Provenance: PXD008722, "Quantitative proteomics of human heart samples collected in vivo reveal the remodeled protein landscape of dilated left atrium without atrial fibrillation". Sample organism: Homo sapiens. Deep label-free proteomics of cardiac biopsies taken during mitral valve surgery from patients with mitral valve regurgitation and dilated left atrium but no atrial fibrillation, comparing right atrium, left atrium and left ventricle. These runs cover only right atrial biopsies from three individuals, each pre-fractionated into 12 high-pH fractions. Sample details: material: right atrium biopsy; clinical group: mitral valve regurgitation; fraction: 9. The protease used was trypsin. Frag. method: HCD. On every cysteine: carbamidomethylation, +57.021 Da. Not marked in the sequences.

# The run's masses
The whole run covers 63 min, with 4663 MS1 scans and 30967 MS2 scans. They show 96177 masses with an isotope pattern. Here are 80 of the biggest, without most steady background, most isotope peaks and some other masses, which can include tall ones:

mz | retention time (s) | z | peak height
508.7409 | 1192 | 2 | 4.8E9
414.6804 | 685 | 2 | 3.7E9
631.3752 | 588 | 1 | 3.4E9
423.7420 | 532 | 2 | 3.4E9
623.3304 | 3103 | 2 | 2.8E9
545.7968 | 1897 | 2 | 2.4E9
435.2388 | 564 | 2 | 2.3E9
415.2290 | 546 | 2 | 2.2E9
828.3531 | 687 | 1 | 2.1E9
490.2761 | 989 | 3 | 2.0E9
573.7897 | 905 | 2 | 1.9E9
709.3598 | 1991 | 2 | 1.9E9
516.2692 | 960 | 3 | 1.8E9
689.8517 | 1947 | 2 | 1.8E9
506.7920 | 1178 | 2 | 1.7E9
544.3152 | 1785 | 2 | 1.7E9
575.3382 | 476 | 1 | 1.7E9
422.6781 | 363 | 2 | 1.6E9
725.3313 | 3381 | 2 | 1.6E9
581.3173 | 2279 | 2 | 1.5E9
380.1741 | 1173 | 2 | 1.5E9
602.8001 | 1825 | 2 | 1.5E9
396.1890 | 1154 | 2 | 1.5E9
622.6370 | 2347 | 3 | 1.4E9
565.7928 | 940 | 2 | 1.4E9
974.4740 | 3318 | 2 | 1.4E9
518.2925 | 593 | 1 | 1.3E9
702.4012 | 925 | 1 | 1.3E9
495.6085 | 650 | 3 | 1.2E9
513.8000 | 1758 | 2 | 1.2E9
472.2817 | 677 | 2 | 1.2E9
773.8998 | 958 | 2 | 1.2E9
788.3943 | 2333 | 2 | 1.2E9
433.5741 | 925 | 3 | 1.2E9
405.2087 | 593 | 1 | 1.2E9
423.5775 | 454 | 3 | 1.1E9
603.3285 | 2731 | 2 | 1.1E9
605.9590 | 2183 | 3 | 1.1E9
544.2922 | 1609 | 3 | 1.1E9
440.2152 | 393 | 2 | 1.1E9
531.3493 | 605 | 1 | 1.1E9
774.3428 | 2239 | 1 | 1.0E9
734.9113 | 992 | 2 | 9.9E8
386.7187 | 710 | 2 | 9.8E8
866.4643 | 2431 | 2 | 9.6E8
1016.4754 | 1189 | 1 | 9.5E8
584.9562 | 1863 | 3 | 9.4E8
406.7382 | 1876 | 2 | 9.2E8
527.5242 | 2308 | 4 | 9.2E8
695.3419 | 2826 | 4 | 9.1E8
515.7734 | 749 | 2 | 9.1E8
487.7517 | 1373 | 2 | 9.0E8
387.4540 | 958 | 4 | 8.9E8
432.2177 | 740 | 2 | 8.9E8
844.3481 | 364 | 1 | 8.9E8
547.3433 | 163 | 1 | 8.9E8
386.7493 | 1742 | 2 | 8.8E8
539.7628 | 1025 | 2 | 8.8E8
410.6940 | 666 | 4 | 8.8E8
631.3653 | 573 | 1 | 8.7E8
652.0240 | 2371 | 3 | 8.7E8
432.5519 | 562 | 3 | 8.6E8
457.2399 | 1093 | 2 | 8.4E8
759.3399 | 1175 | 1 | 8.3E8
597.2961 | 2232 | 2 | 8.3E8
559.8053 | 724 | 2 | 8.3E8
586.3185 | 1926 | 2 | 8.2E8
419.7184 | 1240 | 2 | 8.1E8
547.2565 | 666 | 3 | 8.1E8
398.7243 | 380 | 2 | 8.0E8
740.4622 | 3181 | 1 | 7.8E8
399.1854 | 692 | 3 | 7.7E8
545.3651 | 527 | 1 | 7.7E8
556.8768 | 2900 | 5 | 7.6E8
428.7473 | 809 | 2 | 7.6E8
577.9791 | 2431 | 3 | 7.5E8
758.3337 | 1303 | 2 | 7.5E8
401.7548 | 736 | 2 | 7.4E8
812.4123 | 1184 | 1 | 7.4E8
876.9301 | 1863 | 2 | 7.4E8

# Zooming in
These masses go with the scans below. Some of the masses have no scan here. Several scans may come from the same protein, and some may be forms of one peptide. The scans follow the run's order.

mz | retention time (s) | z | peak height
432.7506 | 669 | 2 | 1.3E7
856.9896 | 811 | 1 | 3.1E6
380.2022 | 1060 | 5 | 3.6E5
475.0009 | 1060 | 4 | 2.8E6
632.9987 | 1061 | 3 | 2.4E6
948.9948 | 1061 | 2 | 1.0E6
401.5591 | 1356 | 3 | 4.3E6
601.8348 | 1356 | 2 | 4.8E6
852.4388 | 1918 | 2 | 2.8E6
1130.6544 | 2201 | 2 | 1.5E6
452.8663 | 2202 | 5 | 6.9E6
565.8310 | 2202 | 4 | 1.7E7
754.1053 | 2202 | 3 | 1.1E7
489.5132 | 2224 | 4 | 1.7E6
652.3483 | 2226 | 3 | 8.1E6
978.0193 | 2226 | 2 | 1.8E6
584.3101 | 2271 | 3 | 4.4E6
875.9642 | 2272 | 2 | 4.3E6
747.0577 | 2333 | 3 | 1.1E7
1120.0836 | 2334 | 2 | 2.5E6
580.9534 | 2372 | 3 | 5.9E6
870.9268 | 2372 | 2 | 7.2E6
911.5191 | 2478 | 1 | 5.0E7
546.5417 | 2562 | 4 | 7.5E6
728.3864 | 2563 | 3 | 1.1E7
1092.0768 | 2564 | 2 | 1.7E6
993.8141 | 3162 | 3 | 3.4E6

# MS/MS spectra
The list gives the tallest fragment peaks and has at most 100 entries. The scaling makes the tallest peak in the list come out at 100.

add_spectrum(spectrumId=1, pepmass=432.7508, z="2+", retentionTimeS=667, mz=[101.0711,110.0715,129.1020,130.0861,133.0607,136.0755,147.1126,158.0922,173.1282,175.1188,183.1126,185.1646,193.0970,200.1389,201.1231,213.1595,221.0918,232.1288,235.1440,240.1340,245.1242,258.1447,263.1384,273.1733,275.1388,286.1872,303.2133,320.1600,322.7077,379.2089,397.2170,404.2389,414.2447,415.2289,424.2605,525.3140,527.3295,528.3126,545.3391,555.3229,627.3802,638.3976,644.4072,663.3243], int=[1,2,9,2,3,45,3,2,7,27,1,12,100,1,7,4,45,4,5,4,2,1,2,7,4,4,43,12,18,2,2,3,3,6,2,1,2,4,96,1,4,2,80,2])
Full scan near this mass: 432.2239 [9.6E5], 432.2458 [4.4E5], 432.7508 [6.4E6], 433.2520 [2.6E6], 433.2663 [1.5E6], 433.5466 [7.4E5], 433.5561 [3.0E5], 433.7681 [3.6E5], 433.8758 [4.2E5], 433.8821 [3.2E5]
Proposed sequence: GYVIEKR (45%); or GYVLEKR (45%)
Leucine and isoleucine cannot be told apart here.
Protein: Titin (TTN, Q8WZ42)
Interpreted peaks under the best match: 193.0970 (a2); 545.3391 (y4); 644.4072 (y5); 221.0918 (b2); 136.0755 (Imm-Y); 303.2133 (y2); 175.1188 (y1); 322.7077 (y5^2); 185.1646 (int. VI-28); 320.1600 (b3); 273.1733 (y4^2); 415.2289 (b4-18); 235.1440 (int. YV-28); 286.1872 (y2-17); 528.3126 (y4-17); 240.1340 (int. EK-18); 213.1595 (int. VI); 627.3802 (y5-17); 404.2389 (y6^2); 414.2447 (y3-18); 158.0922 (y1-17); 263.1384 (int. YV); 527.3295 (y4-18); 258.1447 (int. EK)

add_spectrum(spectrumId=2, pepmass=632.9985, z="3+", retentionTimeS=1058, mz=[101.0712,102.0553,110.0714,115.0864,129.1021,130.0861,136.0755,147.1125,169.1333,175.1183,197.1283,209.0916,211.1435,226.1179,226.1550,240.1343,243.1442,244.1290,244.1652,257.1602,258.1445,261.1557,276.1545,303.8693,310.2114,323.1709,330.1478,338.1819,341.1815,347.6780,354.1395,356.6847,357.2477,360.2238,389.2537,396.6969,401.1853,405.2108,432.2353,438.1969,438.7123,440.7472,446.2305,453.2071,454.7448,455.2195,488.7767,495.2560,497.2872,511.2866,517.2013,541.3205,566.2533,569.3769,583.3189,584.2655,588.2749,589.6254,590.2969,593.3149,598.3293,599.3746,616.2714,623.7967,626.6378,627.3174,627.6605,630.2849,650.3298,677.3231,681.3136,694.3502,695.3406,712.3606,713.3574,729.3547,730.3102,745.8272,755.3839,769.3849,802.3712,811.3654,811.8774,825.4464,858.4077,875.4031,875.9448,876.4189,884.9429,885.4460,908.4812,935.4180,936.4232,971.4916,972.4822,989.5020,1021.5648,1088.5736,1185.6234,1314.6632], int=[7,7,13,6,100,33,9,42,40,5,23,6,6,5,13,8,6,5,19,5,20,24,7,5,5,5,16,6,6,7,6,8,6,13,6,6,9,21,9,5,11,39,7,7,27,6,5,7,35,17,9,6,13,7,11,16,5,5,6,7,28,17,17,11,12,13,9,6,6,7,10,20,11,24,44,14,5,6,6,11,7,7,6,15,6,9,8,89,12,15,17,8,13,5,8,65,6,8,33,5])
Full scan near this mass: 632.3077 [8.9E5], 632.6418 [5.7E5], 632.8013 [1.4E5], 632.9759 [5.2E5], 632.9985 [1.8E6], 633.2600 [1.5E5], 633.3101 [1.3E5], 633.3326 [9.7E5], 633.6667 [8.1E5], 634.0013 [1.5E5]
Proposed sequence: KPDNKEPVLYDTHVNK (99%)
Protein: Titin (TTN, Q8WZ42)
Interpreted peaks: 129.1021 (y1-18); 876.4189 (y7); 989.5020 (y8); 713.3574 (y6); 147.1125 (y1); 169.1333 (int. PV-28); 497.2872 (y4); 1185.6234 (y10); 130.0861 (y1-17); 598.3293 (y5); 454.7448 (b8^2); 712.3606 (b6); 261.1557 (y2); 197.1283 (int. PV); 405.2108 (b7^2); 258.1445 (int. KE); 694.3502 (b6-18); 511.2866 (b9^2); 908.4812 (b8); 584.2655 (int. PDNKE); 885.4460 (y15^2 13C); 360.2238 (y3); 627.3174 (precursor-17^3); 226.1550 (b2); 110.0714 (Imm-H); 884.9429 (y15^2); 438.7123 (y7^2); 583.3189 (b5); 695.3406 (b6-17); 769.3849 (b13^2); 136.0755 (Imm-Y); 517.2013 (int. YDTH); 356.6847 (b6^2); 240.1343 (int. KE-18); 972.4822 (y8-17); 875.9448 (b15^2); 1088.5736 (y9); 446.2305 (b8-17^2); 102.0553 (Imm-E); 495.2560 (y8^2); 453.2071 (int. DTHV); 593.3149 (y10^2); 347.6780 (b6-18^2); 1021.5648 (b9); 590.2969 (y15^3); 650.3298 (b11^2); 858.4077 (y7-18); 243.1442 (y2-18); 338.1819 (int. THV); 354.1395 (int. DTH); 455.2195 (b4); 341.1815 (b3); 396.6969 (b7-17^2); 438.1969 (b4-17); 323.1709 (b3-18); 1314.6632 (y11); 244.1290 (y2-17); 310.2114 (int. PVL); 971.4916 (y8-18)

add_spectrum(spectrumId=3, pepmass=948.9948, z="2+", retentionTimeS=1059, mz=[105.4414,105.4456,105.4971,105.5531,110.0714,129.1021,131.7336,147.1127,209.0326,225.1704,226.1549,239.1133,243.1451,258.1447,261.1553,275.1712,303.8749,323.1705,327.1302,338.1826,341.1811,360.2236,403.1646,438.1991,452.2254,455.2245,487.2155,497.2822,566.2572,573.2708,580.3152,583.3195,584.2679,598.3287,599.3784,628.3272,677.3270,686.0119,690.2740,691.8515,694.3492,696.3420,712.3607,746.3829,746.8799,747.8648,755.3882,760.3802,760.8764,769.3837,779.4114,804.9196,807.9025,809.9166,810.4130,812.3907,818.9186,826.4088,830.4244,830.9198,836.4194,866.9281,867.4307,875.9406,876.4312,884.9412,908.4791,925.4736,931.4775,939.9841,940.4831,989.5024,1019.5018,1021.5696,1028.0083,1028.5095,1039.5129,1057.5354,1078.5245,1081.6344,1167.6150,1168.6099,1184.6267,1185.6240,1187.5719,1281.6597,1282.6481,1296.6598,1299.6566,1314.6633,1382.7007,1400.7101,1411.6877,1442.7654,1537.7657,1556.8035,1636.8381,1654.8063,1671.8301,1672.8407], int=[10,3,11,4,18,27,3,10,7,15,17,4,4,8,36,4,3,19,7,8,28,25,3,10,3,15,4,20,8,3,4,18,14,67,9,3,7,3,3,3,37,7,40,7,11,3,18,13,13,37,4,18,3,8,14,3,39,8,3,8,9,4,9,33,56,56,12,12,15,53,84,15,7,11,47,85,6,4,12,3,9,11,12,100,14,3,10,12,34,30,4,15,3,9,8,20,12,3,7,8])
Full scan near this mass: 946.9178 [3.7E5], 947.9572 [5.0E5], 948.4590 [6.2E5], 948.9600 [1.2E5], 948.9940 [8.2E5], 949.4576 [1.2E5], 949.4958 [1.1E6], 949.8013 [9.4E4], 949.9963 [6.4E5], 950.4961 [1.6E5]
The same neutral mass as scan 2, at another charge and at about the same time. Recurring here: that scan's y2, y3, y4, y5, y8, y10, y11 and y15^2.
Proposed sequence: KPDNKEPVLYDTHVNK (99%)
Protein: Titin (TTN, Q8WZ42)
Interpreted peaks: 1185.6240 (y10); 940.4831 (precursor-17^2); 598.3287 (y5); 884.9412 (y15^2); 939.9841 (precursor-18^2); 712.3607 (b6); 818.9186 (b14^2); 694.3492 (b6-18); 769.3837 (b13^2); 261.1553 (y2); 1299.6566 (b11); 875.9406 (b15^2); 1314.6633 (y11); 341.1811 (b3); 129.1021 (y1-18); 360.2236 (y3); 497.2822 (y4); 1556.8035 (y13); 323.1705 (b3-18); 110.0714 (Imm-H); 583.3195 (b5); 226.1549 (b2); 455.2245 (b4); 1400.7101 (b12); 989.5024 (y8); 584.2679 (int. PDNKE); 810.4130 (b14-17^2); 760.8764 (b13-17^2); 760.3802 (b13-18^2); 1636.8381 (b14); 908.4791 (b8); 1296.6598 (y11-18); 1184.6267 (b10); 1021.5696 (b9); 147.1127 (y1); 438.1991 (b4-17); 1442.7654 (y12); 836.4194 (y14^2); 867.4307 (b15-17^2); 1537.7657 (b13); 338.1826 (int. THV); 1672.8407 (y14 13C); 258.1447 (int. KE); 809.9166 (b14-18^2); 327.1302 (int. PDN); 1671.8301 (y14); 866.9281 (b15-18^2); 580.3152 (y5-18); 239.1133 (int. TH); 487.2155 (int. DNKE); 243.1451 (y2-18); 1382.7007 (b12-18); 691.8515 (b12-18^2); 1654.8063 (y14-17); 452.2254 (int. THVN)

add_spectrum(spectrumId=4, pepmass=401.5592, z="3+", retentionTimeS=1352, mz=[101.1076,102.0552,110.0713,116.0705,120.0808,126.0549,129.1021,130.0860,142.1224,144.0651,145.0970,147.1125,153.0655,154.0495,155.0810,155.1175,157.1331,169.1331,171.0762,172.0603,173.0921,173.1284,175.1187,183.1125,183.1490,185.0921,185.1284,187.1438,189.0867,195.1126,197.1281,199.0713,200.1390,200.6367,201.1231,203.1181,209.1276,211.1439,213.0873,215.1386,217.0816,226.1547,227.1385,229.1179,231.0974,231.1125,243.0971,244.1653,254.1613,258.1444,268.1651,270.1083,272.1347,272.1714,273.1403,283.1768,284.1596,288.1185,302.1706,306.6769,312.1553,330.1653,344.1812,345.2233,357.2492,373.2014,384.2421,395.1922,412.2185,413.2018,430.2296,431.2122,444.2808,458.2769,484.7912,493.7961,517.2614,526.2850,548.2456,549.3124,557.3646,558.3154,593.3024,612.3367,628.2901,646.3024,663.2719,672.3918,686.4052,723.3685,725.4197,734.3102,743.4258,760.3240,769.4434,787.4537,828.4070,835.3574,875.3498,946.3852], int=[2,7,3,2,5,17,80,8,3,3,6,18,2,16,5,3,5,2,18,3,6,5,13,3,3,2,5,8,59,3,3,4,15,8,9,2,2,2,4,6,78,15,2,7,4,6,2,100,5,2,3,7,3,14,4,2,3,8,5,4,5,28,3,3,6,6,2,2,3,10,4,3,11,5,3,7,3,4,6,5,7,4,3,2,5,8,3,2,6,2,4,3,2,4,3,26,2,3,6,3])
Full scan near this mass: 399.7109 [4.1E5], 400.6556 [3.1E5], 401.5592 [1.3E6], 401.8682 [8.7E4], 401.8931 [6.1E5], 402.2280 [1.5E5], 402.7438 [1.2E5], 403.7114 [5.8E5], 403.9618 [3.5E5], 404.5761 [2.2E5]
Proposed sequence: SEAKTELSIPK (99%)
Protein: Titin (TTN, Q8WZ42)
Interpreted peaks: 244.1653 (y2); 129.1021 (y1-18); 217.0816 (b2); 189.0867 (a2); 330.1653 (int. ELS); 787.4537 (y7); 147.1125 (y1); 226.1547 (y2-18); 200.1390 (int. AK); 444.2808 (y4); 201.1231 (int. LS); 130.0860 (y1-17); 646.3024 (b6); 288.1185 (b3); 557.3646 (y5); 270.1083 (b3-18); 493.7961 (y9^2); 102.0552 (Imm-E); 357.2492 (y3); 686.4052 (y6); 173.1284 (int. LS-28); 628.2901 (b6-18); 312.1553 (int. ELS-18); 458.2769 (y8^2); 549.3124 (y10-18^2); 213.0873 (int. TE-18); 231.0974 (int. TE); 199.0713 (b2-18); 430.2296 (int. EAKT); 558.3154 (y10^2); 183.1125 (int. LS-18); 344.1812 (int. TEL); 769.4434 (y7-18); 431.2122 (int. TELS); 484.7912 (y9-18^2); 517.2614 (b5); 183.1490 (int. IP-28); 101.1076 (Imm-K); 227.1385 (y2-17); 828.4070 (b8-18); 211.1439 (int. IP)

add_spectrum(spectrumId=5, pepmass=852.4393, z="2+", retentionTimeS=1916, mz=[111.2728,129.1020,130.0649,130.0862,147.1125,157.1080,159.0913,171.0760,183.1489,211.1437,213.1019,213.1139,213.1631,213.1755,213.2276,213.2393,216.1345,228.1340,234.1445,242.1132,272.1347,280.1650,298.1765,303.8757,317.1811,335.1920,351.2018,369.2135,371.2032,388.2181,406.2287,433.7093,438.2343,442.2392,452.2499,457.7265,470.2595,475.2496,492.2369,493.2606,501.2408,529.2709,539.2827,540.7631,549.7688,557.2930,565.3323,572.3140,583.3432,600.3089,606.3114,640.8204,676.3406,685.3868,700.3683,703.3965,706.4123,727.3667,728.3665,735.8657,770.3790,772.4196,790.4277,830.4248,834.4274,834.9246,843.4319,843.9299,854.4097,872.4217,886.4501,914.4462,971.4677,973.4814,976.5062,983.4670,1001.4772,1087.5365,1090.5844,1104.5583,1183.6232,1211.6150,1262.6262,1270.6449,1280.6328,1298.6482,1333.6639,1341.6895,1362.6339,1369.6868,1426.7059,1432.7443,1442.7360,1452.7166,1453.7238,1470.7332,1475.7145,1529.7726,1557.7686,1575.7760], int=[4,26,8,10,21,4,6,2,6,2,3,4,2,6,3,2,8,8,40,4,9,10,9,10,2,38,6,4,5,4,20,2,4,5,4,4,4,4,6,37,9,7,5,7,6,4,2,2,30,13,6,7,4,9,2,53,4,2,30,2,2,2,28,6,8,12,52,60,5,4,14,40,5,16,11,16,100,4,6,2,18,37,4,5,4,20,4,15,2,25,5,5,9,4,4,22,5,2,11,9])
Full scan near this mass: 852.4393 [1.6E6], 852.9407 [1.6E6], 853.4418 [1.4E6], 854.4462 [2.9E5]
Proposed sequence: RDVASAQWSPLSATSK (99%)
Protein: Titin (TTN, Q8WZ42)
Interpreted peaks: 1001.4772 (b9); 843.9299 (precursor-17^2); 703.3965 (y7); 843.4319 (precursor-18^2); 234.1445 (y2); 914.4462 (b8); 335.1920 (y3); 1211.6150 (b11); 493.2606 (y5); 728.3665 (b7); 790.4277 (y8); 129.1020 (y1-18); 1369.6868 (b13); 1470.7332 (b14); 147.1125 (y1); 406.2287 (y4); 1298.6482 (b12); 1183.6232 (a11); 973.4814 (a9); 983.4670 (b9-18); 1341.6895 (a13); 886.4501 (a8); 600.3089 (b6); 1557.7686 (b15); 976.5062 (y9); 130.0862 (y1-17); 280.1650 (int. SPL-18); 272.1347 (b2); 1442.7360 (a14); 685.3868 (y7-18); 298.1765 (int. SPL); 501.2408 (b9^2); 216.1345 (y2-18); 529.2709 (b5); 540.7631 (b10-18^2); 640.8204 (b12-18^2); 606.3114 (b11^2); 183.1489 (int. PL-28); 492.2369 (b9-18^2); 549.7688 (b10^2); 159.0913 (Imm-W); 442.2392 (b4); 1432.7443 (y14); 1270.6449 (a12); 371.2032 (b3); 1453.7238 (b14-18 13C); 1280.6328 (b12-18); 457.7265 (b8^2); 470.2595 (int. PLSAT); 1087.5365 (y10-17); 1452.7166 (b14-18); 475.2496 (y5-18); 1262.6262 (y12); 388.2181 (y4-18); 1333.6639 (y13); 369.2135 (int. PLSA); 557.2930 (int. PLSATS); 676.3406 (b13-18^2); 700.3683 (a7); 1104.5583 (y10); 211.1437 (int. PL); 735.8657 (b14^2); 1529.7726 (a15); 317.1811 (y3-18); 770.3790 (b15-18^2); 772.4196 (y8-18); 572.3140 (a6)

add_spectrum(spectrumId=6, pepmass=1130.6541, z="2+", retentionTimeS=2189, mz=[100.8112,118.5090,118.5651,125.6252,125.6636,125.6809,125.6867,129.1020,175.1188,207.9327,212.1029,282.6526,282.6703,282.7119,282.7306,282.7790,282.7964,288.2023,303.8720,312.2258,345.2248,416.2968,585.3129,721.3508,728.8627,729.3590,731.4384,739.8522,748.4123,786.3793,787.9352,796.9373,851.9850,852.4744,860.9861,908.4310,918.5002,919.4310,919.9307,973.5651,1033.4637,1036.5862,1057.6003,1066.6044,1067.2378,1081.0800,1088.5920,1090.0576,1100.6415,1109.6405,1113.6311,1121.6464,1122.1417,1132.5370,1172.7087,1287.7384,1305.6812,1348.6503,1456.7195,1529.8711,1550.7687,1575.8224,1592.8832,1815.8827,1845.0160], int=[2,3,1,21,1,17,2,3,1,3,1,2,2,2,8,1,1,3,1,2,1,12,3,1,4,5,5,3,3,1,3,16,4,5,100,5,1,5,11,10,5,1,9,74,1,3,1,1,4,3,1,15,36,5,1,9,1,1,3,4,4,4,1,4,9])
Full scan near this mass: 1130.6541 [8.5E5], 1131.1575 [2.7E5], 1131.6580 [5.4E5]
Proposed sequence: VLVLDKPGPPRDLEVSEIRK (99%)
Protein: Titin (TTN, Q8WZ42)
Interpreted peaks: 860.9861 (y15^2); 1122.1417 (precursor-17^2); 796.9373 (y14^2); 1121.6464 (precursor-18^2); 416.2968 (y3); 973.5651 (y8); 1287.7384 (b12); 1845.0160 (b17); 1057.6003 (b19^2); 852.4744 (y15-17^2); 731.4384 (y6); 851.9850 (y15-18^2); 1529.8711 (b14); 787.9352 (y14-18^2); 129.1020 (y1-18); 748.4123 (y13^2); 312.2258 (b3); 918.5002 (y16^2); 1088.5920 (y9); 1592.8832 (y14); 1172.7087 (b11)

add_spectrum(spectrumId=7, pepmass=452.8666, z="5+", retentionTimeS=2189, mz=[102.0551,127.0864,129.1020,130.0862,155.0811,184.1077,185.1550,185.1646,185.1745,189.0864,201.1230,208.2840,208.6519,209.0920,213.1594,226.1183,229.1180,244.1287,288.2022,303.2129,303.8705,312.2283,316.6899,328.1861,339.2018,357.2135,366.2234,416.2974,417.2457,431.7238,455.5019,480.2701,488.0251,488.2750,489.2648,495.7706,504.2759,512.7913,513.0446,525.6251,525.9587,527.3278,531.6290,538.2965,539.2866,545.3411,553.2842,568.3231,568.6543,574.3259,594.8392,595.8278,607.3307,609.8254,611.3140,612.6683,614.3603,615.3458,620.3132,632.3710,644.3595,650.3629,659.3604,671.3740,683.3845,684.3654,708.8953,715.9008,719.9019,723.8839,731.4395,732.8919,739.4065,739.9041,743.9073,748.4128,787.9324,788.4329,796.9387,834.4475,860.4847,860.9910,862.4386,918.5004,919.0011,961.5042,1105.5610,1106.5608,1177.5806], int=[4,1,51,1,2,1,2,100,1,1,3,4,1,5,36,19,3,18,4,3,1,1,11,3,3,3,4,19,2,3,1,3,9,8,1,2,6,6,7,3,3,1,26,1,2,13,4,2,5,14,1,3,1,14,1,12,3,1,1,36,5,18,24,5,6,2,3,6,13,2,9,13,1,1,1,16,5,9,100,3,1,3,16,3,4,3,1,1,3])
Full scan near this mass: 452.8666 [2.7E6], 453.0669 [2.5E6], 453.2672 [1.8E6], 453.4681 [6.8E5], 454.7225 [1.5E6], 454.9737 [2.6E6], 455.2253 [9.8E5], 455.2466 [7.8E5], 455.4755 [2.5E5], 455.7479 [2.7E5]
The same neutral mass as scan 6, in a different charge state and at about the same time. Recurring here: that scan's b3, y3, y6, y13^2, y14^2, y15^2 and y16^2.
Proposed sequence: VLVLDKPGPPRDLEVSEIRK (99%)
Protein: Titin (TTN, Q8WZ42)
Interpreted peaks: 185.1646 (a2); 796.9387 (y14^2); 129.1020 (y1-18); 632.3710 (y5); 213.1594 (b2); 531.6290 (y14^3); 416.2974 (y3); 650.3629 (y17^3); 244.1287 (int. DK); 748.4128 (y13^2); 574.3259 (y15^3); 545.3411 (y4); 719.9019 (y12^2); 612.6683 (y16^3); 316.6899 (y5^2); 788.4329 (y14-17^2); 731.4395 (y6); 683.3845 (y18^3); 671.3740 (y11^2); 787.9324 (y14-18^2); 919.0011 (y16^2 13C); 366.2234 (y6^2); 102.0551 (Imm-E); 614.3603 (y5-18); 357.2135 (int. LDK); 480.2701 (y12^3); 328.1861 (int. VLD); 201.1230 (int. LD-28); 303.2129 (y2); 860.9910 (y15^2); 918.5004 (y16^2); 229.1180 (int. LD); 155.0811 (int. PG); 312.2283 (b3); 130.0862 (y1-17); 208.6519 (y3^2); 739.9041 (y13-17^2); 860.4847 (y7); 527.3278 (y4-18); 620.3132 (int. PGPPRD); 611.3140 (int. PRDLE); 127.0864 (int. PG-28); 739.4065 (y13-18^2); 615.3458 (y5-17)

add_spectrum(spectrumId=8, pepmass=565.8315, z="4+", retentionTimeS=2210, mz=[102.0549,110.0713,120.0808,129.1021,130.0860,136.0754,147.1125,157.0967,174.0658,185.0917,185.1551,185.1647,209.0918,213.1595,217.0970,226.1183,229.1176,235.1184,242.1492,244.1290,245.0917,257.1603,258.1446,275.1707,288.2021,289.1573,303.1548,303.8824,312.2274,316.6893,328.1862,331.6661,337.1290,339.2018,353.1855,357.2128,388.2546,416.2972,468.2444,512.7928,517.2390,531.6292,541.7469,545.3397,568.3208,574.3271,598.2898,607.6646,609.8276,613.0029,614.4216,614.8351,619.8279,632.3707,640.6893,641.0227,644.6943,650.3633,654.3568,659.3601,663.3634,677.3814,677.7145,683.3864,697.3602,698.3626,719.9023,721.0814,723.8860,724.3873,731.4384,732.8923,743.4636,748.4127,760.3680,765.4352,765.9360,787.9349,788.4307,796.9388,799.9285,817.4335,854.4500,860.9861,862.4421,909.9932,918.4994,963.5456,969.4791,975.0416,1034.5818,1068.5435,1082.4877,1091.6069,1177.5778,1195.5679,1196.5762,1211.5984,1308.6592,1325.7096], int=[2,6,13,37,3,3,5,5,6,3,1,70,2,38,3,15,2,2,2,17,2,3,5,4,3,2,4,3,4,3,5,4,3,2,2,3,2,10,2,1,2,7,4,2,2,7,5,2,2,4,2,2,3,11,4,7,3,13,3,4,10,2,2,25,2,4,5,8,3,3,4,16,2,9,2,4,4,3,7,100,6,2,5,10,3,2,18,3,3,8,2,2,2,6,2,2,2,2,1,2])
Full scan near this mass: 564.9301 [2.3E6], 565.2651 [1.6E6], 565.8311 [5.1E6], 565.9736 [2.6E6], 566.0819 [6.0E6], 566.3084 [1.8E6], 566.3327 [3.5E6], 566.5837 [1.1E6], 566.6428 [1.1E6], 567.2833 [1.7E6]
Same neutral mass as scan 7, at another charge and at about the same time. Recurring here: scan 7's y13^2, y14^2, y14^3, y15^2, y15^3, y16^2, y17^3 and y18^3.
Proposed sequence: VLVLDKPGPPRDLEVSEIRK (99%)
Protein: Titin (TTN, Q8WZ42)
Interpreted peaks: 796.9388 (y14^2); 185.1647 (a2); 213.1595 (b2); 129.1021 (y1-18); 683.3864 (y18^3); 918.4994 (y16^2); 244.1290 (int. DK); 650.3633 (y17^3); 632.3707 (y5); 416.2972 (y3); 860.9861 (y15^2); 748.4127 (y13^2); 975.0416 (y17^2); 721.0814 (y19^3); 574.3271 (y15^3); 788.4307 (y14-17^2); 531.6292 (y14^3); 719.9023 (y12^2); 147.1125 (y1); 328.1862 (int. VLD); 765.9360 (b14^2 13C); 765.4352 (b14^2); 312.2274 (b3); 731.4384 (y6); 787.9349 (y14-18^2); 130.0860 (y1-17); 316.6893 (y5^2); 357.2128 (int. LDK); 545.3397 (y4); 102.0549 (Imm-E); 909.9932 (y16-17^2); 229.1176 (int. LD); 512.7928 (y18^4)

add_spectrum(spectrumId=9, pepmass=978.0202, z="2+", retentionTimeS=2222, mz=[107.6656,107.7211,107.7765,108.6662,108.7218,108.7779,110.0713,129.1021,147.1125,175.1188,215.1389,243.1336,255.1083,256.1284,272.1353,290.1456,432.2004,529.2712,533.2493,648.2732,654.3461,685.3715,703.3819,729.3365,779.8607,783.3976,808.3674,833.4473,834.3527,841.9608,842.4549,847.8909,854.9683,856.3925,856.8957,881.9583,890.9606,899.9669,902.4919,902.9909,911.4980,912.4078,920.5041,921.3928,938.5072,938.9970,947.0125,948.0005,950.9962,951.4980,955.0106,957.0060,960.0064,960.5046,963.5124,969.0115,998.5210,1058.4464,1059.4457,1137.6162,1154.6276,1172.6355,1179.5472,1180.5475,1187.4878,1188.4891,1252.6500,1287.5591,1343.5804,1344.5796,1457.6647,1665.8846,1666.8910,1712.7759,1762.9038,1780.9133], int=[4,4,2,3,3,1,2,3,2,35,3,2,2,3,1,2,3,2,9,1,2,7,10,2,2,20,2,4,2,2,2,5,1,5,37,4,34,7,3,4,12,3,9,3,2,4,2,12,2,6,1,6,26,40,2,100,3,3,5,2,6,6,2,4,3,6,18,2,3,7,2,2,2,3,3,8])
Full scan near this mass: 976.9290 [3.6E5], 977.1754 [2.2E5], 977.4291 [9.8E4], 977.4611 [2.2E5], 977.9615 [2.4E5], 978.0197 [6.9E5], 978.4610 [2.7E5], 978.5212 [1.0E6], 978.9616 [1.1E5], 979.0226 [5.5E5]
Proposed sequence: DRLVSPDLQLDASVRDR (90%)
Protein: Titin (TTN, Q8WZ42)
Interpreted peaks: 969.0115 (precursor-18^2); 175.1188 (y1); 890.9606 (b16^2); 783.3976 (b7); 1252.6500 (b11); 911.4980 (y16-18^2); 703.3819 (y6); 920.5041 (y16^2); 1780.9133 (b16); 685.3715 (y6-18); 1154.6276 (y10-18); 1172.6355 (y10); 833.4473 (b15^2); 881.9583 (b16-18^2); 1762.9038 (b16-18); 1137.6162 (b10); 290.1456 (y2); 1666.8910 (b15 13C); 842.4549 (y15^2); 1665.8846 (b15); 255.1083 (b2-17); 272.1353 (b2)

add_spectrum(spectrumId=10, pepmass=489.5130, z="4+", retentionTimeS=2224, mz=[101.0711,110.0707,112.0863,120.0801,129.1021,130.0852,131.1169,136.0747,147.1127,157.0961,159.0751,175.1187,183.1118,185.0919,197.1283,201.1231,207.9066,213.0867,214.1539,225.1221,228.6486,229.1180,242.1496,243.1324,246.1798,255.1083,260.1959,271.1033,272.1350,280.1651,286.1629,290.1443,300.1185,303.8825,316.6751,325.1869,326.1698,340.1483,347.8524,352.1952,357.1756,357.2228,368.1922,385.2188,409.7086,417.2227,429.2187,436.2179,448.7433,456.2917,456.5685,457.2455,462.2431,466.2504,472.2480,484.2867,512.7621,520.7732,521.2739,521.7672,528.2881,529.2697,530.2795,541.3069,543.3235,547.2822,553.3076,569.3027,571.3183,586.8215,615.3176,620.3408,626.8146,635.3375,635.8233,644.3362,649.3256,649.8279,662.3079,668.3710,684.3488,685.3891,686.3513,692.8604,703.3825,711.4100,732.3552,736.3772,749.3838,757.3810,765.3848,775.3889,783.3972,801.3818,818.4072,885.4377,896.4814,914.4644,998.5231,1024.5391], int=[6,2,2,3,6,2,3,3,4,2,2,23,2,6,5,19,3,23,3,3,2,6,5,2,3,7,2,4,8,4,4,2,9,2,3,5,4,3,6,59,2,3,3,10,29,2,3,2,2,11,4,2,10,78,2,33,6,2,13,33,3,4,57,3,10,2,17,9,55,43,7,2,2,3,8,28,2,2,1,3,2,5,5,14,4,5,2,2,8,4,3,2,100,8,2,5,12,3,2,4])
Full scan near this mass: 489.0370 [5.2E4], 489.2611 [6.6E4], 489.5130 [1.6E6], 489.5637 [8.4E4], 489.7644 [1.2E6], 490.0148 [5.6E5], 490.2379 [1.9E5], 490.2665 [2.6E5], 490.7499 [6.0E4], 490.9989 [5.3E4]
The same neutral mass as scan 9, at another charge and at about the same time. Shared peaks include scan 9's b2, b7, y1, y2 and y6.
Proposed sequence: DRLVSPDLQLDASVRDR (99%)
Protein: Titin (TTN, Q8WZ42)
Interpreted peaks: 783.3972 (b7); 466.2504 (y8^2); 352.1952 (y6^2); 530.2795 (y9^2); 571.3183 (b5); 586.8215 (y10^2); 484.2867 (b4); 521.7672 (y9-17^2); 409.7086 (y7^2); 644.3362 (y11^2); 175.1187 (y1); 213.0867 (int. PD); 201.1231 (int. DL-28); 553.3076 (b5-18); 692.8604 (y12^2); 521.2739 (y9-18^2); 896.4814 (b8); 456.2917 (a4); 543.3235 (a5); 462.2431 (y12^3); 385.2188 (b3); 300.1185 (int. SPD); 801.3818 (y7-17); 272.1350 (b2); 635.8233 (y11-17^2); 615.3176 (y5-17); 255.1083 (b2-17); 229.1180 (int. DL); 185.0919 (int. SP); 101.0711 (Imm-Q); 686.3513 (y6-17); 242.1496 (int. LQ); 1024.5391 (b9); 703.3825 (y6); 326.1698 (int. PDL); 286.1629 (b5^2); 668.3710 (b6); 914.4644 (y8-17); 368.1922 (b3-17); 357.2228 (a3); 429.2187 (y3-17); 214.1539 (int. LQ-28); 316.6751 (y5^2); 528.2881 (y4-17); 765.3848 (b7-18); 736.3772 (y13^2); 684.3488 (y12-17^2); 112.0863 (Imm-R-17); 818.4072 (y7); 159.0751 (int. AS); 157.0961 (int. SP-28); 357.1756 (int. DLQ); 290.1443 (y2); 448.7433 (b8^2); 457.2455 (y8-18^2)

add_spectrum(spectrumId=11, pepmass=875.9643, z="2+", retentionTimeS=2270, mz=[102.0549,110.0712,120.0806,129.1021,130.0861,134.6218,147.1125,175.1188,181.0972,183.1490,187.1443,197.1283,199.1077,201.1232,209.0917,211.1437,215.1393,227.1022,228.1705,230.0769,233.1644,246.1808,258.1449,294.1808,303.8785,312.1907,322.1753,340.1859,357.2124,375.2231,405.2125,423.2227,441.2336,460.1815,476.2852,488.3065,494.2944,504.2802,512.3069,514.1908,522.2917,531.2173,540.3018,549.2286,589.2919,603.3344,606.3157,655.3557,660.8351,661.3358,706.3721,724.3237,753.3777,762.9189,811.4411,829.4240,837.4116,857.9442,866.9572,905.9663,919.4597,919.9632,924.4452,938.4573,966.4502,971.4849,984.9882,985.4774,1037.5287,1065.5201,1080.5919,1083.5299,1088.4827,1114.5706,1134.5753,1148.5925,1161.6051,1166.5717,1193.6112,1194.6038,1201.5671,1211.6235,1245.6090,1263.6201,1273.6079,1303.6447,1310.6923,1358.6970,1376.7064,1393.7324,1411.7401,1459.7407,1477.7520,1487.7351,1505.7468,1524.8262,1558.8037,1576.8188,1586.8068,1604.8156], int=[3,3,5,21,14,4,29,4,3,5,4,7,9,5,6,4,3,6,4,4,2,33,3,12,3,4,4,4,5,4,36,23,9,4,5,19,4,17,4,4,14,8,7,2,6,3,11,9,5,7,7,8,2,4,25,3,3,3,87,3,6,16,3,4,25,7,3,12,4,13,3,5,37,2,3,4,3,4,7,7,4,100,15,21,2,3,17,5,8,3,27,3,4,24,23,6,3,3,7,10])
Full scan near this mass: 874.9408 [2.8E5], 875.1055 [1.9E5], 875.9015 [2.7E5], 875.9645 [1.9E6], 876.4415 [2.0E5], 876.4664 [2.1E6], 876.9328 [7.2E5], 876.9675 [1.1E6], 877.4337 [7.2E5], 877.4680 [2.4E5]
Proposed sequence: EPITVPERPEDLEVK (99%)
Protein: Titin (TTN, Q8WZ42)
Interpreted peaks: 1211.6235 (y10); 866.9572 (precursor-18^2); 246.1808 (y2); 147.1125 (y1); 1411.7401 (y12); 811.4411 (y14^2); 1487.7351 (b13-18); 1505.7468 (b13); 423.2227 (b4-18); 1263.6201 (b11); 129.1021 (y1-18); 488.3065 (y4); 1310.6923 (y11); 1245.6090 (b11-18); 130.0861 (y1-17); 522.2917 (b5-18); 606.3157 (y10^2); 1604.8156 (b14); 441.2336 (b4); 199.1077 (a2); 724.3237 (int. PERPED); 1376.7064 (b12); 197.1283 (int. VP); 1586.8068 (b14-18); 1194.6038 (y10-17); 540.3018 (b5); 1193.6112 (y10-18); 706.3721 (y12^2); 1524.8262 (y13); 227.1022 (b2); 209.0917 (b2-18); 357.2124 (y3-18); 183.1490 (int. PI-28); 201.1232 (int. TV); 1358.6970 (b12-18); 228.1705 (y2-18); 187.1443 (int. IT-28); 762.9189 (y13^2); 322.1753 (b3-18); 211.1437 (int. PI); 512.3069 (a5); 312.1907 (a3); 1148.5925 (b10); 375.2231 (y3); 340.1859 (b3); 1477.7520 (a13); 829.4240 (y7); 1393.7324 (y12-18); 215.1393 (int. IT); 603.3344 (y5); 102.0549 (a1); 1576.8188 (a14); 1114.5706 (y9); 753.3777 (b13^2)

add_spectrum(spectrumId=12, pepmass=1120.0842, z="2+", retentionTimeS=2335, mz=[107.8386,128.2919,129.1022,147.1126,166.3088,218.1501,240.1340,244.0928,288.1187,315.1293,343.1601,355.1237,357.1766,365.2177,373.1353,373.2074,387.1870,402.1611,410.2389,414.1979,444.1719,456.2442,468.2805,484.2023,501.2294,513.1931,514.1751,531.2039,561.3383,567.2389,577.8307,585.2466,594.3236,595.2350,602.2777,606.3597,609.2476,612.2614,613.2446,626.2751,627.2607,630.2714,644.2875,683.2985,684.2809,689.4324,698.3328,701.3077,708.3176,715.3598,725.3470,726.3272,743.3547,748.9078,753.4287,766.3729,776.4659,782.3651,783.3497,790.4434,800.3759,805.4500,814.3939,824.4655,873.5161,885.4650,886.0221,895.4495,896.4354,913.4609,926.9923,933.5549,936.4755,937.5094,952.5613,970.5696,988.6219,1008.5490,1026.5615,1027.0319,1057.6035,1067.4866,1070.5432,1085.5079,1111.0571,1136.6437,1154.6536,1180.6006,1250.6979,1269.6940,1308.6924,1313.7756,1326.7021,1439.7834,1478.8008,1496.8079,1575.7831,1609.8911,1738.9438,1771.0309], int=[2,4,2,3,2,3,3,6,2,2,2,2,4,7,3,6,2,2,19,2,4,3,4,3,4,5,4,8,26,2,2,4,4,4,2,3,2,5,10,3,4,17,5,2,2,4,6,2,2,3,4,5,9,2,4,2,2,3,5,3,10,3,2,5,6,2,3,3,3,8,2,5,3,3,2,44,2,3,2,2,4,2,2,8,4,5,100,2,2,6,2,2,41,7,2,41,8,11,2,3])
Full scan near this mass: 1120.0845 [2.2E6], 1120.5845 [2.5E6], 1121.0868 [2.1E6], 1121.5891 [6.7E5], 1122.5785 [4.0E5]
Proposed sequence: VSAENEIGIGDPSPPSKPVFAK (99%)
Protein: Titin (TTN, Q8WZ42)
Interpreted peaks: 1154.6536 (y11); 970.5696 (y9); 1496.8079 (y15); 1326.7021 (y13); 561.3383 (y5); 410.2389 (int. PPSK); 630.2714 (b6); 1609.8911 (y16); 800.3759 (b8); 613.2446 (b6-17); 743.3547 (b7); 1085.5079 (b11); 913.4609 (b9); 365.2177 (y3); 1439.7834 (y14); 873.5161 (y8); 244.0928 (int. EN); 783.3497 (b8-17); 612.2614 (b6-18); 1136.6437 (y11-18); 726.3272 (b7-17); 725.3470 (b7-18); 594.3236 (int. PSPPSK); 357.1766 (int. NEI); 444.1719 (int. AENE); 689.4324 (y6); 501.2294 (b5); 1057.6035 (y10); 240.1340 (b3-18); 484.2023 (b5-17); 805.4500 (y16^2); 896.4354 (b9-17); 373.1353 (int. ENE); 895.4495 (b9-18); 782.3651 (b8-18); 606.3597 (int. PPSKPV); 715.3598 (a7); 147.1126 (y1); 218.1501 (y2); 926.9923 (y18^2); 387.1870 (b4); 748.9078 (y15^2); 402.1611 (int. SAEN); 129.1022 (y1-18); 343.1601 (int. GIGD); 776.4659 (y7); 1027.0319 (y20^2); 1308.6924 (y13-18); 288.1187 (int. SAE); 1478.8008 (y15-18); 315.1293 (int. AEN); 414.1979 (int. NEIG); 602.2777 (a6); 885.4650 (a9); 1738.9438 (y17); 952.5613 (y9-18); 577.8307 (y11^2); 355.1237 (int. ENE-18); 1070.5432 (y21^2)

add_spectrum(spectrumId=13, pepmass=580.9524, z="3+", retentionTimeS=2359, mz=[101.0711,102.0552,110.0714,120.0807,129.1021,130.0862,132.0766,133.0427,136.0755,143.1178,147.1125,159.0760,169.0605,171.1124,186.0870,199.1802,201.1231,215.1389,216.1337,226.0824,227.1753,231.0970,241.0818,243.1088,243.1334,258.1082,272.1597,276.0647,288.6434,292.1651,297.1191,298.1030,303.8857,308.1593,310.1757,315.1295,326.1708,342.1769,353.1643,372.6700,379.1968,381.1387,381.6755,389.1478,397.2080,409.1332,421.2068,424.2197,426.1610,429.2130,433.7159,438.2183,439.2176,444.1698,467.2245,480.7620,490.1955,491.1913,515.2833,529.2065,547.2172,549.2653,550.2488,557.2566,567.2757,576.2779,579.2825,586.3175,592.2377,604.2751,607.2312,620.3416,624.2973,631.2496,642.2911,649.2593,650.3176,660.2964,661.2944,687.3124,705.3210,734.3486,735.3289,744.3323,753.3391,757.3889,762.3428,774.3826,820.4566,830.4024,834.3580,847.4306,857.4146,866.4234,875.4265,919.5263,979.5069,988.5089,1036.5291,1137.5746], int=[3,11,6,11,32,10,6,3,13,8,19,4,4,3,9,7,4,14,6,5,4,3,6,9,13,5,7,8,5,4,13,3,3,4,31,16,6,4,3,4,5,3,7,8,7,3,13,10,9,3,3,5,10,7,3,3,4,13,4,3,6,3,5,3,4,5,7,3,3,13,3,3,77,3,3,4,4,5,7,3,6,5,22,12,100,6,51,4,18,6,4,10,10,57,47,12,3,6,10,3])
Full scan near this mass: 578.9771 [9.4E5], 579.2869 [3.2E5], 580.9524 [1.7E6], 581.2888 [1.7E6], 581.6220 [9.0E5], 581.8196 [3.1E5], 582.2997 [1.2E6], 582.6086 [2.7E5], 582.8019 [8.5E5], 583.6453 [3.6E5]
Proposed sequence: SKCDITGLLEGQEYK (99%)
Protein: Titin (TTN, Q8WZ42)
Interpreted peaks: 753.3391 (y6); 624.2973 (y5); 866.4234 (y7); 762.3428 (b7); 875.4265 (b8); 129.1021 (y1-18); 310.1757 (y2); 735.3289 (y6-18); 147.1125 (y1); 315.1295 (int. EGQ); 215.1389 (int. IT); 421.2068 (y3-18); 604.2751 (b5); 243.1334 (int. LE); 491.1913 (b4); 136.0755 (Imm-Y); 297.1191 (int. EGQ-18); 744.3323 (b7-18); 102.0552 (Imm-E); 130.0862 (y1-17); 1036.5291 (y9); 847.4306 (a8); 439.2176 (y3); 857.4146 (b8-18); 186.0870 (int. GQ); 276.0647 (int. CD); 389.1478 (int. CDI); 143.1178 (int. GL-28); 444.1698 (int. EGQE); 381.6755 (b7^2); 272.1597 (int. ITG); 579.2825 (b11-17^2); 199.1802 (int. LL-28); 216.1337 (b2); 988.5089 (b9); 705.3210 (b6); 734.3486 (a7); 550.2488 (y4-17); 576.2779 (a5); 258.1082 (int. QE); 438.2183 (b8^2); 227.1753 (int. LL); 159.0760 (int. TG); 567.2757 (y4); 372.6700 (b7-18^2); 292.1651 (y2-18); 490.1955 (int. CDIT); 979.5069 (y8); 171.1124 (int. GL); 549.2653 (y4-18); 101.0711 (Imm-Q); 687.3124 (b6-18); 429.2130 (b8-18^2); 133.0427 (Imm-C(cam)); 433.7159 (y7^2); 353.1643 (b6^2); 1137.5746 (y10)

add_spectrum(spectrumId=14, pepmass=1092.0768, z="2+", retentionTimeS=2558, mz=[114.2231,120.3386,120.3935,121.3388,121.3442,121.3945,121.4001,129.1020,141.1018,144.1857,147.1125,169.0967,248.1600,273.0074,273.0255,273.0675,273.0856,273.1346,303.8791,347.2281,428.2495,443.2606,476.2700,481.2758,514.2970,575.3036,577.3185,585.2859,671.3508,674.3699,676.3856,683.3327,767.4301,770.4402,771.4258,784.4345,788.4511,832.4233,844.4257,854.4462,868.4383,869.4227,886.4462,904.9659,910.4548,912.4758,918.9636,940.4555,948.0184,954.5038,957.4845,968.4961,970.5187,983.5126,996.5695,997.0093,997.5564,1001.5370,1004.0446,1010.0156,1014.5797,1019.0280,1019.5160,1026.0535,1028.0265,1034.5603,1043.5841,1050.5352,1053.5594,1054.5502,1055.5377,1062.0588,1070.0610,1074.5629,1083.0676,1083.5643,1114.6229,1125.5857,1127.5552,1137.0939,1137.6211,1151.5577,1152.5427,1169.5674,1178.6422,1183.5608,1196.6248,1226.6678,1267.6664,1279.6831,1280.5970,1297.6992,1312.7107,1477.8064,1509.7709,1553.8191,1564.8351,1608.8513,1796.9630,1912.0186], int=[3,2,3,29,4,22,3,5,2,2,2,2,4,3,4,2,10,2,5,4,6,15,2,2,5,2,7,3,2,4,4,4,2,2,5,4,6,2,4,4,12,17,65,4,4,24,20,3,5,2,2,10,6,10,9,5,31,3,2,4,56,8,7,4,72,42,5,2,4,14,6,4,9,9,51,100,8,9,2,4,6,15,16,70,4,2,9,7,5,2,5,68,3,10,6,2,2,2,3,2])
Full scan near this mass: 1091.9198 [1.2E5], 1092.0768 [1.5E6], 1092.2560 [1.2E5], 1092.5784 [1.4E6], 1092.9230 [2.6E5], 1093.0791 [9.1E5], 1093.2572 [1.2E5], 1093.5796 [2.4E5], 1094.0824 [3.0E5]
Proposed sequence: DRFRVPDAPDQPIVTEVTK (99%)
Protein: Titin (TTN, Q8WZ42)
Interpreted peaks: 1083.5643 (precursor-17^2); 1169.5674 (b10); 1297.6992 (y12); 886.4462 (b7); 1014.5797 (y9); 1083.0676 (precursor-18^2); 1034.5603 (y18^2); 997.5564 (y9-17); 918.9636 (b16^2); 869.4227 (b7-17); 1152.5427 (b10-17); 1151.5577 (b10-18); 1054.5502 (b9); 868.4383 (b7-18); 968.4961 (b17^2); 996.5695 (y9-18); 1019.0280 (b18^2); 1226.6678 (y11); 577.3185 (y5); 1509.7709 (y14); 129.1020 (y1-18); 1280.5970 (b11-17); 771.4258 (b6); 1026.0535 (y18-17^2); 674.3699 (b5); 854.4462 (b15^2); 676.3856 (y6); 248.1600 (y2); 347.2281 (y3); 1010.0156 (b18-18^2); 910.4548 (b16-17^2); 585.2859 (b10^2); 940.4555 (b8-17); 147.1125 (y1); 141.1018 (int. AP-28); 1608.8513 (y15); 957.4845 (b8); 575.3036 (b4); 1279.6831 (y12-18); 169.0967 (int. AP); 476.2700 (y4); 1912.0186 (y17)

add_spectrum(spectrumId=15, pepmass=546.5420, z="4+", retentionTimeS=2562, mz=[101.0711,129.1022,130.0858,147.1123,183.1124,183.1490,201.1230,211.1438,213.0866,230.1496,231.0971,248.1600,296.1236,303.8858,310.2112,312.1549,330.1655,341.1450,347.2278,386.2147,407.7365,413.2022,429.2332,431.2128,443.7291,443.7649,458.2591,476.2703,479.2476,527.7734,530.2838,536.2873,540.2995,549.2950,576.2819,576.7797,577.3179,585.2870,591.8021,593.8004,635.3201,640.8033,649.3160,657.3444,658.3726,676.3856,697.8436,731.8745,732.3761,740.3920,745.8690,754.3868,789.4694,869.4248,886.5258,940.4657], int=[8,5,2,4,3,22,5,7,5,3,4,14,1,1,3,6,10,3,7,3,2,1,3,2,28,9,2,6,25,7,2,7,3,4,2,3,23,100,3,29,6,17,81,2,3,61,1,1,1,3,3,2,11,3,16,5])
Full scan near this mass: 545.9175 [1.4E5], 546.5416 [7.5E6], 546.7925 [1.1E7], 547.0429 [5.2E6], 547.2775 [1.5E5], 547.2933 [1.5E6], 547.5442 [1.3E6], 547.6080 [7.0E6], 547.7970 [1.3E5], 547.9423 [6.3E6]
Same neutral mass as scan 14, at another charge and at about the same time. The peaks in common include scan 14's b10^2, y1, y2, y3, y4, y5 and y6.
Proposed sequence: DRFRVPDAPDQPIVTEVTK (99%)
Protein: Titin (TTN, Q8WZ42)
Interpreted peaks: 585.2870 (b10^2); 649.3160 (b11^2); 676.3856 (y6); 443.7291 (b7^2); 479.2476 (b8^2); 577.3179 (y5); 183.1490 (int. PI-28); 640.8033 (b11-17^2); 886.5258 (y8); 248.1600 (y2); 789.4694 (y7); 330.1655 (int. VTE); 443.7649 (y8^2); 101.0711 (Imm-Q); 527.7734 (b9^2); 211.1438 (int. PI); 347.2278 (y3); 312.1549 (int. VPD); 476.2703 (y4); 940.4657 (b8-17); 213.0866 (int. PD); 129.1022 (y1-18); 201.1230 (int. VT); 147.1123 (y1); 231.0971 (int. TE); 745.8690 (b13-17^2); 183.1124 (int. VT-18); 230.1496 (y2-18); 540.2995 (int. PIVTE); 429.2332 (int. VTEV); 869.4248 (b7-17); 386.2147 (b6^2); 576.7797 (b10-17^2); 658.3726 (y6-18); 310.2112 (int. PIV); 341.1450 (int. PDQ); 754.3868 (b13^2); 576.2819 (b10-18^2); 657.3444 (b5-17); 431.2128 (int. TEVT); 458.2591 (y4-18); 130.0858 (y1-17); 697.8436 (b12^2)

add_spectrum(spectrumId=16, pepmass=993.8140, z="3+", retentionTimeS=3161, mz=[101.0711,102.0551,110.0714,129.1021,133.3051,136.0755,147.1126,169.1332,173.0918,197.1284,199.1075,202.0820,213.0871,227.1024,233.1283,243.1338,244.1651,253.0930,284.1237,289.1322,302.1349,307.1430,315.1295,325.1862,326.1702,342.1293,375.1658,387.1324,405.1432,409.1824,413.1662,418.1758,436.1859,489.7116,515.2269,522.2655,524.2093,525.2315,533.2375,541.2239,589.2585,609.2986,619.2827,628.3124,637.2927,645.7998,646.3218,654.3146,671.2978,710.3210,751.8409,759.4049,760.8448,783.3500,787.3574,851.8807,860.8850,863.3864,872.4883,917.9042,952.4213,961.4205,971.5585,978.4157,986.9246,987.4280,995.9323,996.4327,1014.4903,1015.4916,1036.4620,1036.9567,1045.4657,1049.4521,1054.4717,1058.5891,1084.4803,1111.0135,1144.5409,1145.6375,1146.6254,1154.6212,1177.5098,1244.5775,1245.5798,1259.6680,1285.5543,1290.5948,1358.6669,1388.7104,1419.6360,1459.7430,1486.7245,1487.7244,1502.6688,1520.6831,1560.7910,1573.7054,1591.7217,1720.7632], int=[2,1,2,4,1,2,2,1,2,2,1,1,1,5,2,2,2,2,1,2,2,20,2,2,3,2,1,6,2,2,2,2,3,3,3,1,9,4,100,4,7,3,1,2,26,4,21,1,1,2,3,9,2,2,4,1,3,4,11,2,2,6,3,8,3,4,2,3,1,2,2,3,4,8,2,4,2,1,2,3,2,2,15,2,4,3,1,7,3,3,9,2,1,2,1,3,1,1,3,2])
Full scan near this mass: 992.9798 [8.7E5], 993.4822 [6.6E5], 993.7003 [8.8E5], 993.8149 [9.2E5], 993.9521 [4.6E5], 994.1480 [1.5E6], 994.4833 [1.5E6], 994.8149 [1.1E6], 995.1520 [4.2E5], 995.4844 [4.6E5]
Proposed sequence: DGVHDIPEDAQLETAENSSVIIIPECK (99%)
Protein: Titin (TTN, Q8WZ42)
Interpreted peaks: 533.2375 (y4); 637.2927 (b6); 646.3218 (y5); 307.1430 (y2); 1177.5098 (b11); 872.4883 (y7); 759.4049 (y6); 1419.6360 (b13); 524.2093 (b5); 978.4157 (b9); 1049.4521 (b10); 1290.5948 (b12); 589.2585 (b11^2); 387.1324 (int. PEC); 961.4205 (b18^2); 227.1024 (int. PE); 525.2315 (b10^2); 863.3864 (b8); 1058.5891 (y9); 645.7998 (b12^2); 541.2239 (int. PEDAQ); 129.1021 (y1-18); 787.3574 (b15-18^2); 1045.4657 (b20-18^2); 609.2986 (a6); 751.8409 (b14-18^2); 1259.6680 (y11); 1388.7104 (y12); 1520.6831 (b14); 996.4327 (b19-17^2); 971.5585 (y8); 436.1859 (y3); 489.7116 (b9^2); 326.1702 (int. DIP); 860.8850 (b16^2); 1591.7217 (b15); 515.2269 (y4-18); 409.1824 (b4); 110.0714 (Imm-H); 1720.7632 (b16); 342.1293 (int. PED); 418.1758 (y3-18); 760.8448 (b14^2); 243.1338 (int. LE); 995.9323 (b19-18^2); 413.1662 (int. PEDA); 315.1295 (int. DAQ); 917.9042 (b17^2); 147.1126 (y1); 101.0711 (Imm-Q); 710.3210 (b13^2); 253.0930 (int. HD); 628.3124 (y5-18); 302.1349 (int. ETA); 173.0918 (int. TA); 1459.7430 (y13); 289.1322 (y2-18); 1054.4717 (b20^2); 952.4213 (b18-18^2); 1502.6688 (b14-18); 1560.7910 (y14); 199.1075 (int. PE-28); 202.0820 (int. NS); 619.2827 (b6-18); 284.1237 (int. ETA-18); 102.0551 (Imm-E); 1111.0135 (b21^2); 851.8807 (b16-18^2); 1573.7054 (b15-18)

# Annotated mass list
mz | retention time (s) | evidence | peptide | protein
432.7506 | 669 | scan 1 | GYVIEKR (I or L uncertain) | TTN
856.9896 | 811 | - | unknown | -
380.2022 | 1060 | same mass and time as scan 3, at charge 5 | KPDNKEPVLYDTHVNK | TTN
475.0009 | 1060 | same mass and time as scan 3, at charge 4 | KPDNKEPVLYDTHVNK | TTN
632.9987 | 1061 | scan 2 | KPDNKEPVLYDTHVNK | TTN
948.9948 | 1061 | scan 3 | KPDNKEPVLYDTHVNK | TTN
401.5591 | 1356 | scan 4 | SEAKTELSIPK | TTN
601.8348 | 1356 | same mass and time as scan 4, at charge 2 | SEAKTELSIPK | TTN
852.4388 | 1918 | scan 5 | RDVASAQWSPLSATSK | TTN
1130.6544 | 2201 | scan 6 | VLVLDKPGPPRDLEVSEIRK | TTN
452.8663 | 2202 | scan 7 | VLVLDKPGPPRDLEVSEIRK | TTN
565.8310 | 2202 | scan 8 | VLVLDKPGPPRDLEVSEIRK | TTN
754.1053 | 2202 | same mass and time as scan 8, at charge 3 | VLVLDKPGPPRDLEVSEIRK | TTN
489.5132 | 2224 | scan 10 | DRLVSPDLQLDASVRDR | TTN
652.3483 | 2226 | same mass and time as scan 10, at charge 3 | DRLVSPDLQLDASVRDR | TTN
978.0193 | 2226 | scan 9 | DRLVSPDLQLDASVRDR | TTN
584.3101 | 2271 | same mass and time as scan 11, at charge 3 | EPITVPERPEDLEVK | TTN
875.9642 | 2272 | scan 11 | EPITVPERPEDLEVK | TTN
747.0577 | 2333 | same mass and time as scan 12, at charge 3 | VSAENEIGIGDPSPPSKPVFAK | TTN
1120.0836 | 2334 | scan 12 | VSAENEIGIGDPSPPSKPVFAK | TTN
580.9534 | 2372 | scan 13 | SKCDITGLLEGQEYK | TTN
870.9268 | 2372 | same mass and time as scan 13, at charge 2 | SKCDITGLLEGQEYK | TTN
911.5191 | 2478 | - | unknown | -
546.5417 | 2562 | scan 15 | DRFRVPDAPDQPIVTEVTK | TTN
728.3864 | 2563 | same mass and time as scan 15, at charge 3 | DRFRVPDAPDQPIVTEVTK | TTN
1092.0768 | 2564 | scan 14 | DRFRVPDAPDQPIVTEVTK | TTN
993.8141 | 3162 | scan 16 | DGVHDIPEDAQLETAENSSVIIIPECK | TTN

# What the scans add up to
- Scans 1, 2, 3, 4, 5, 6, 7, 8, 9, 10, 11, 12, 13, 14, 15 and 16: 11 peptides of Titin (TTN, Q8WZ42). These scans cover residues 16179-16193, 16383-16393, 16783-16809, 16872-16878, 17084-17099, 17444-17460, 17639-17653, 17934-17952, 18013-18034, 18231-18250 and 18276-18291 of its 34350 residues.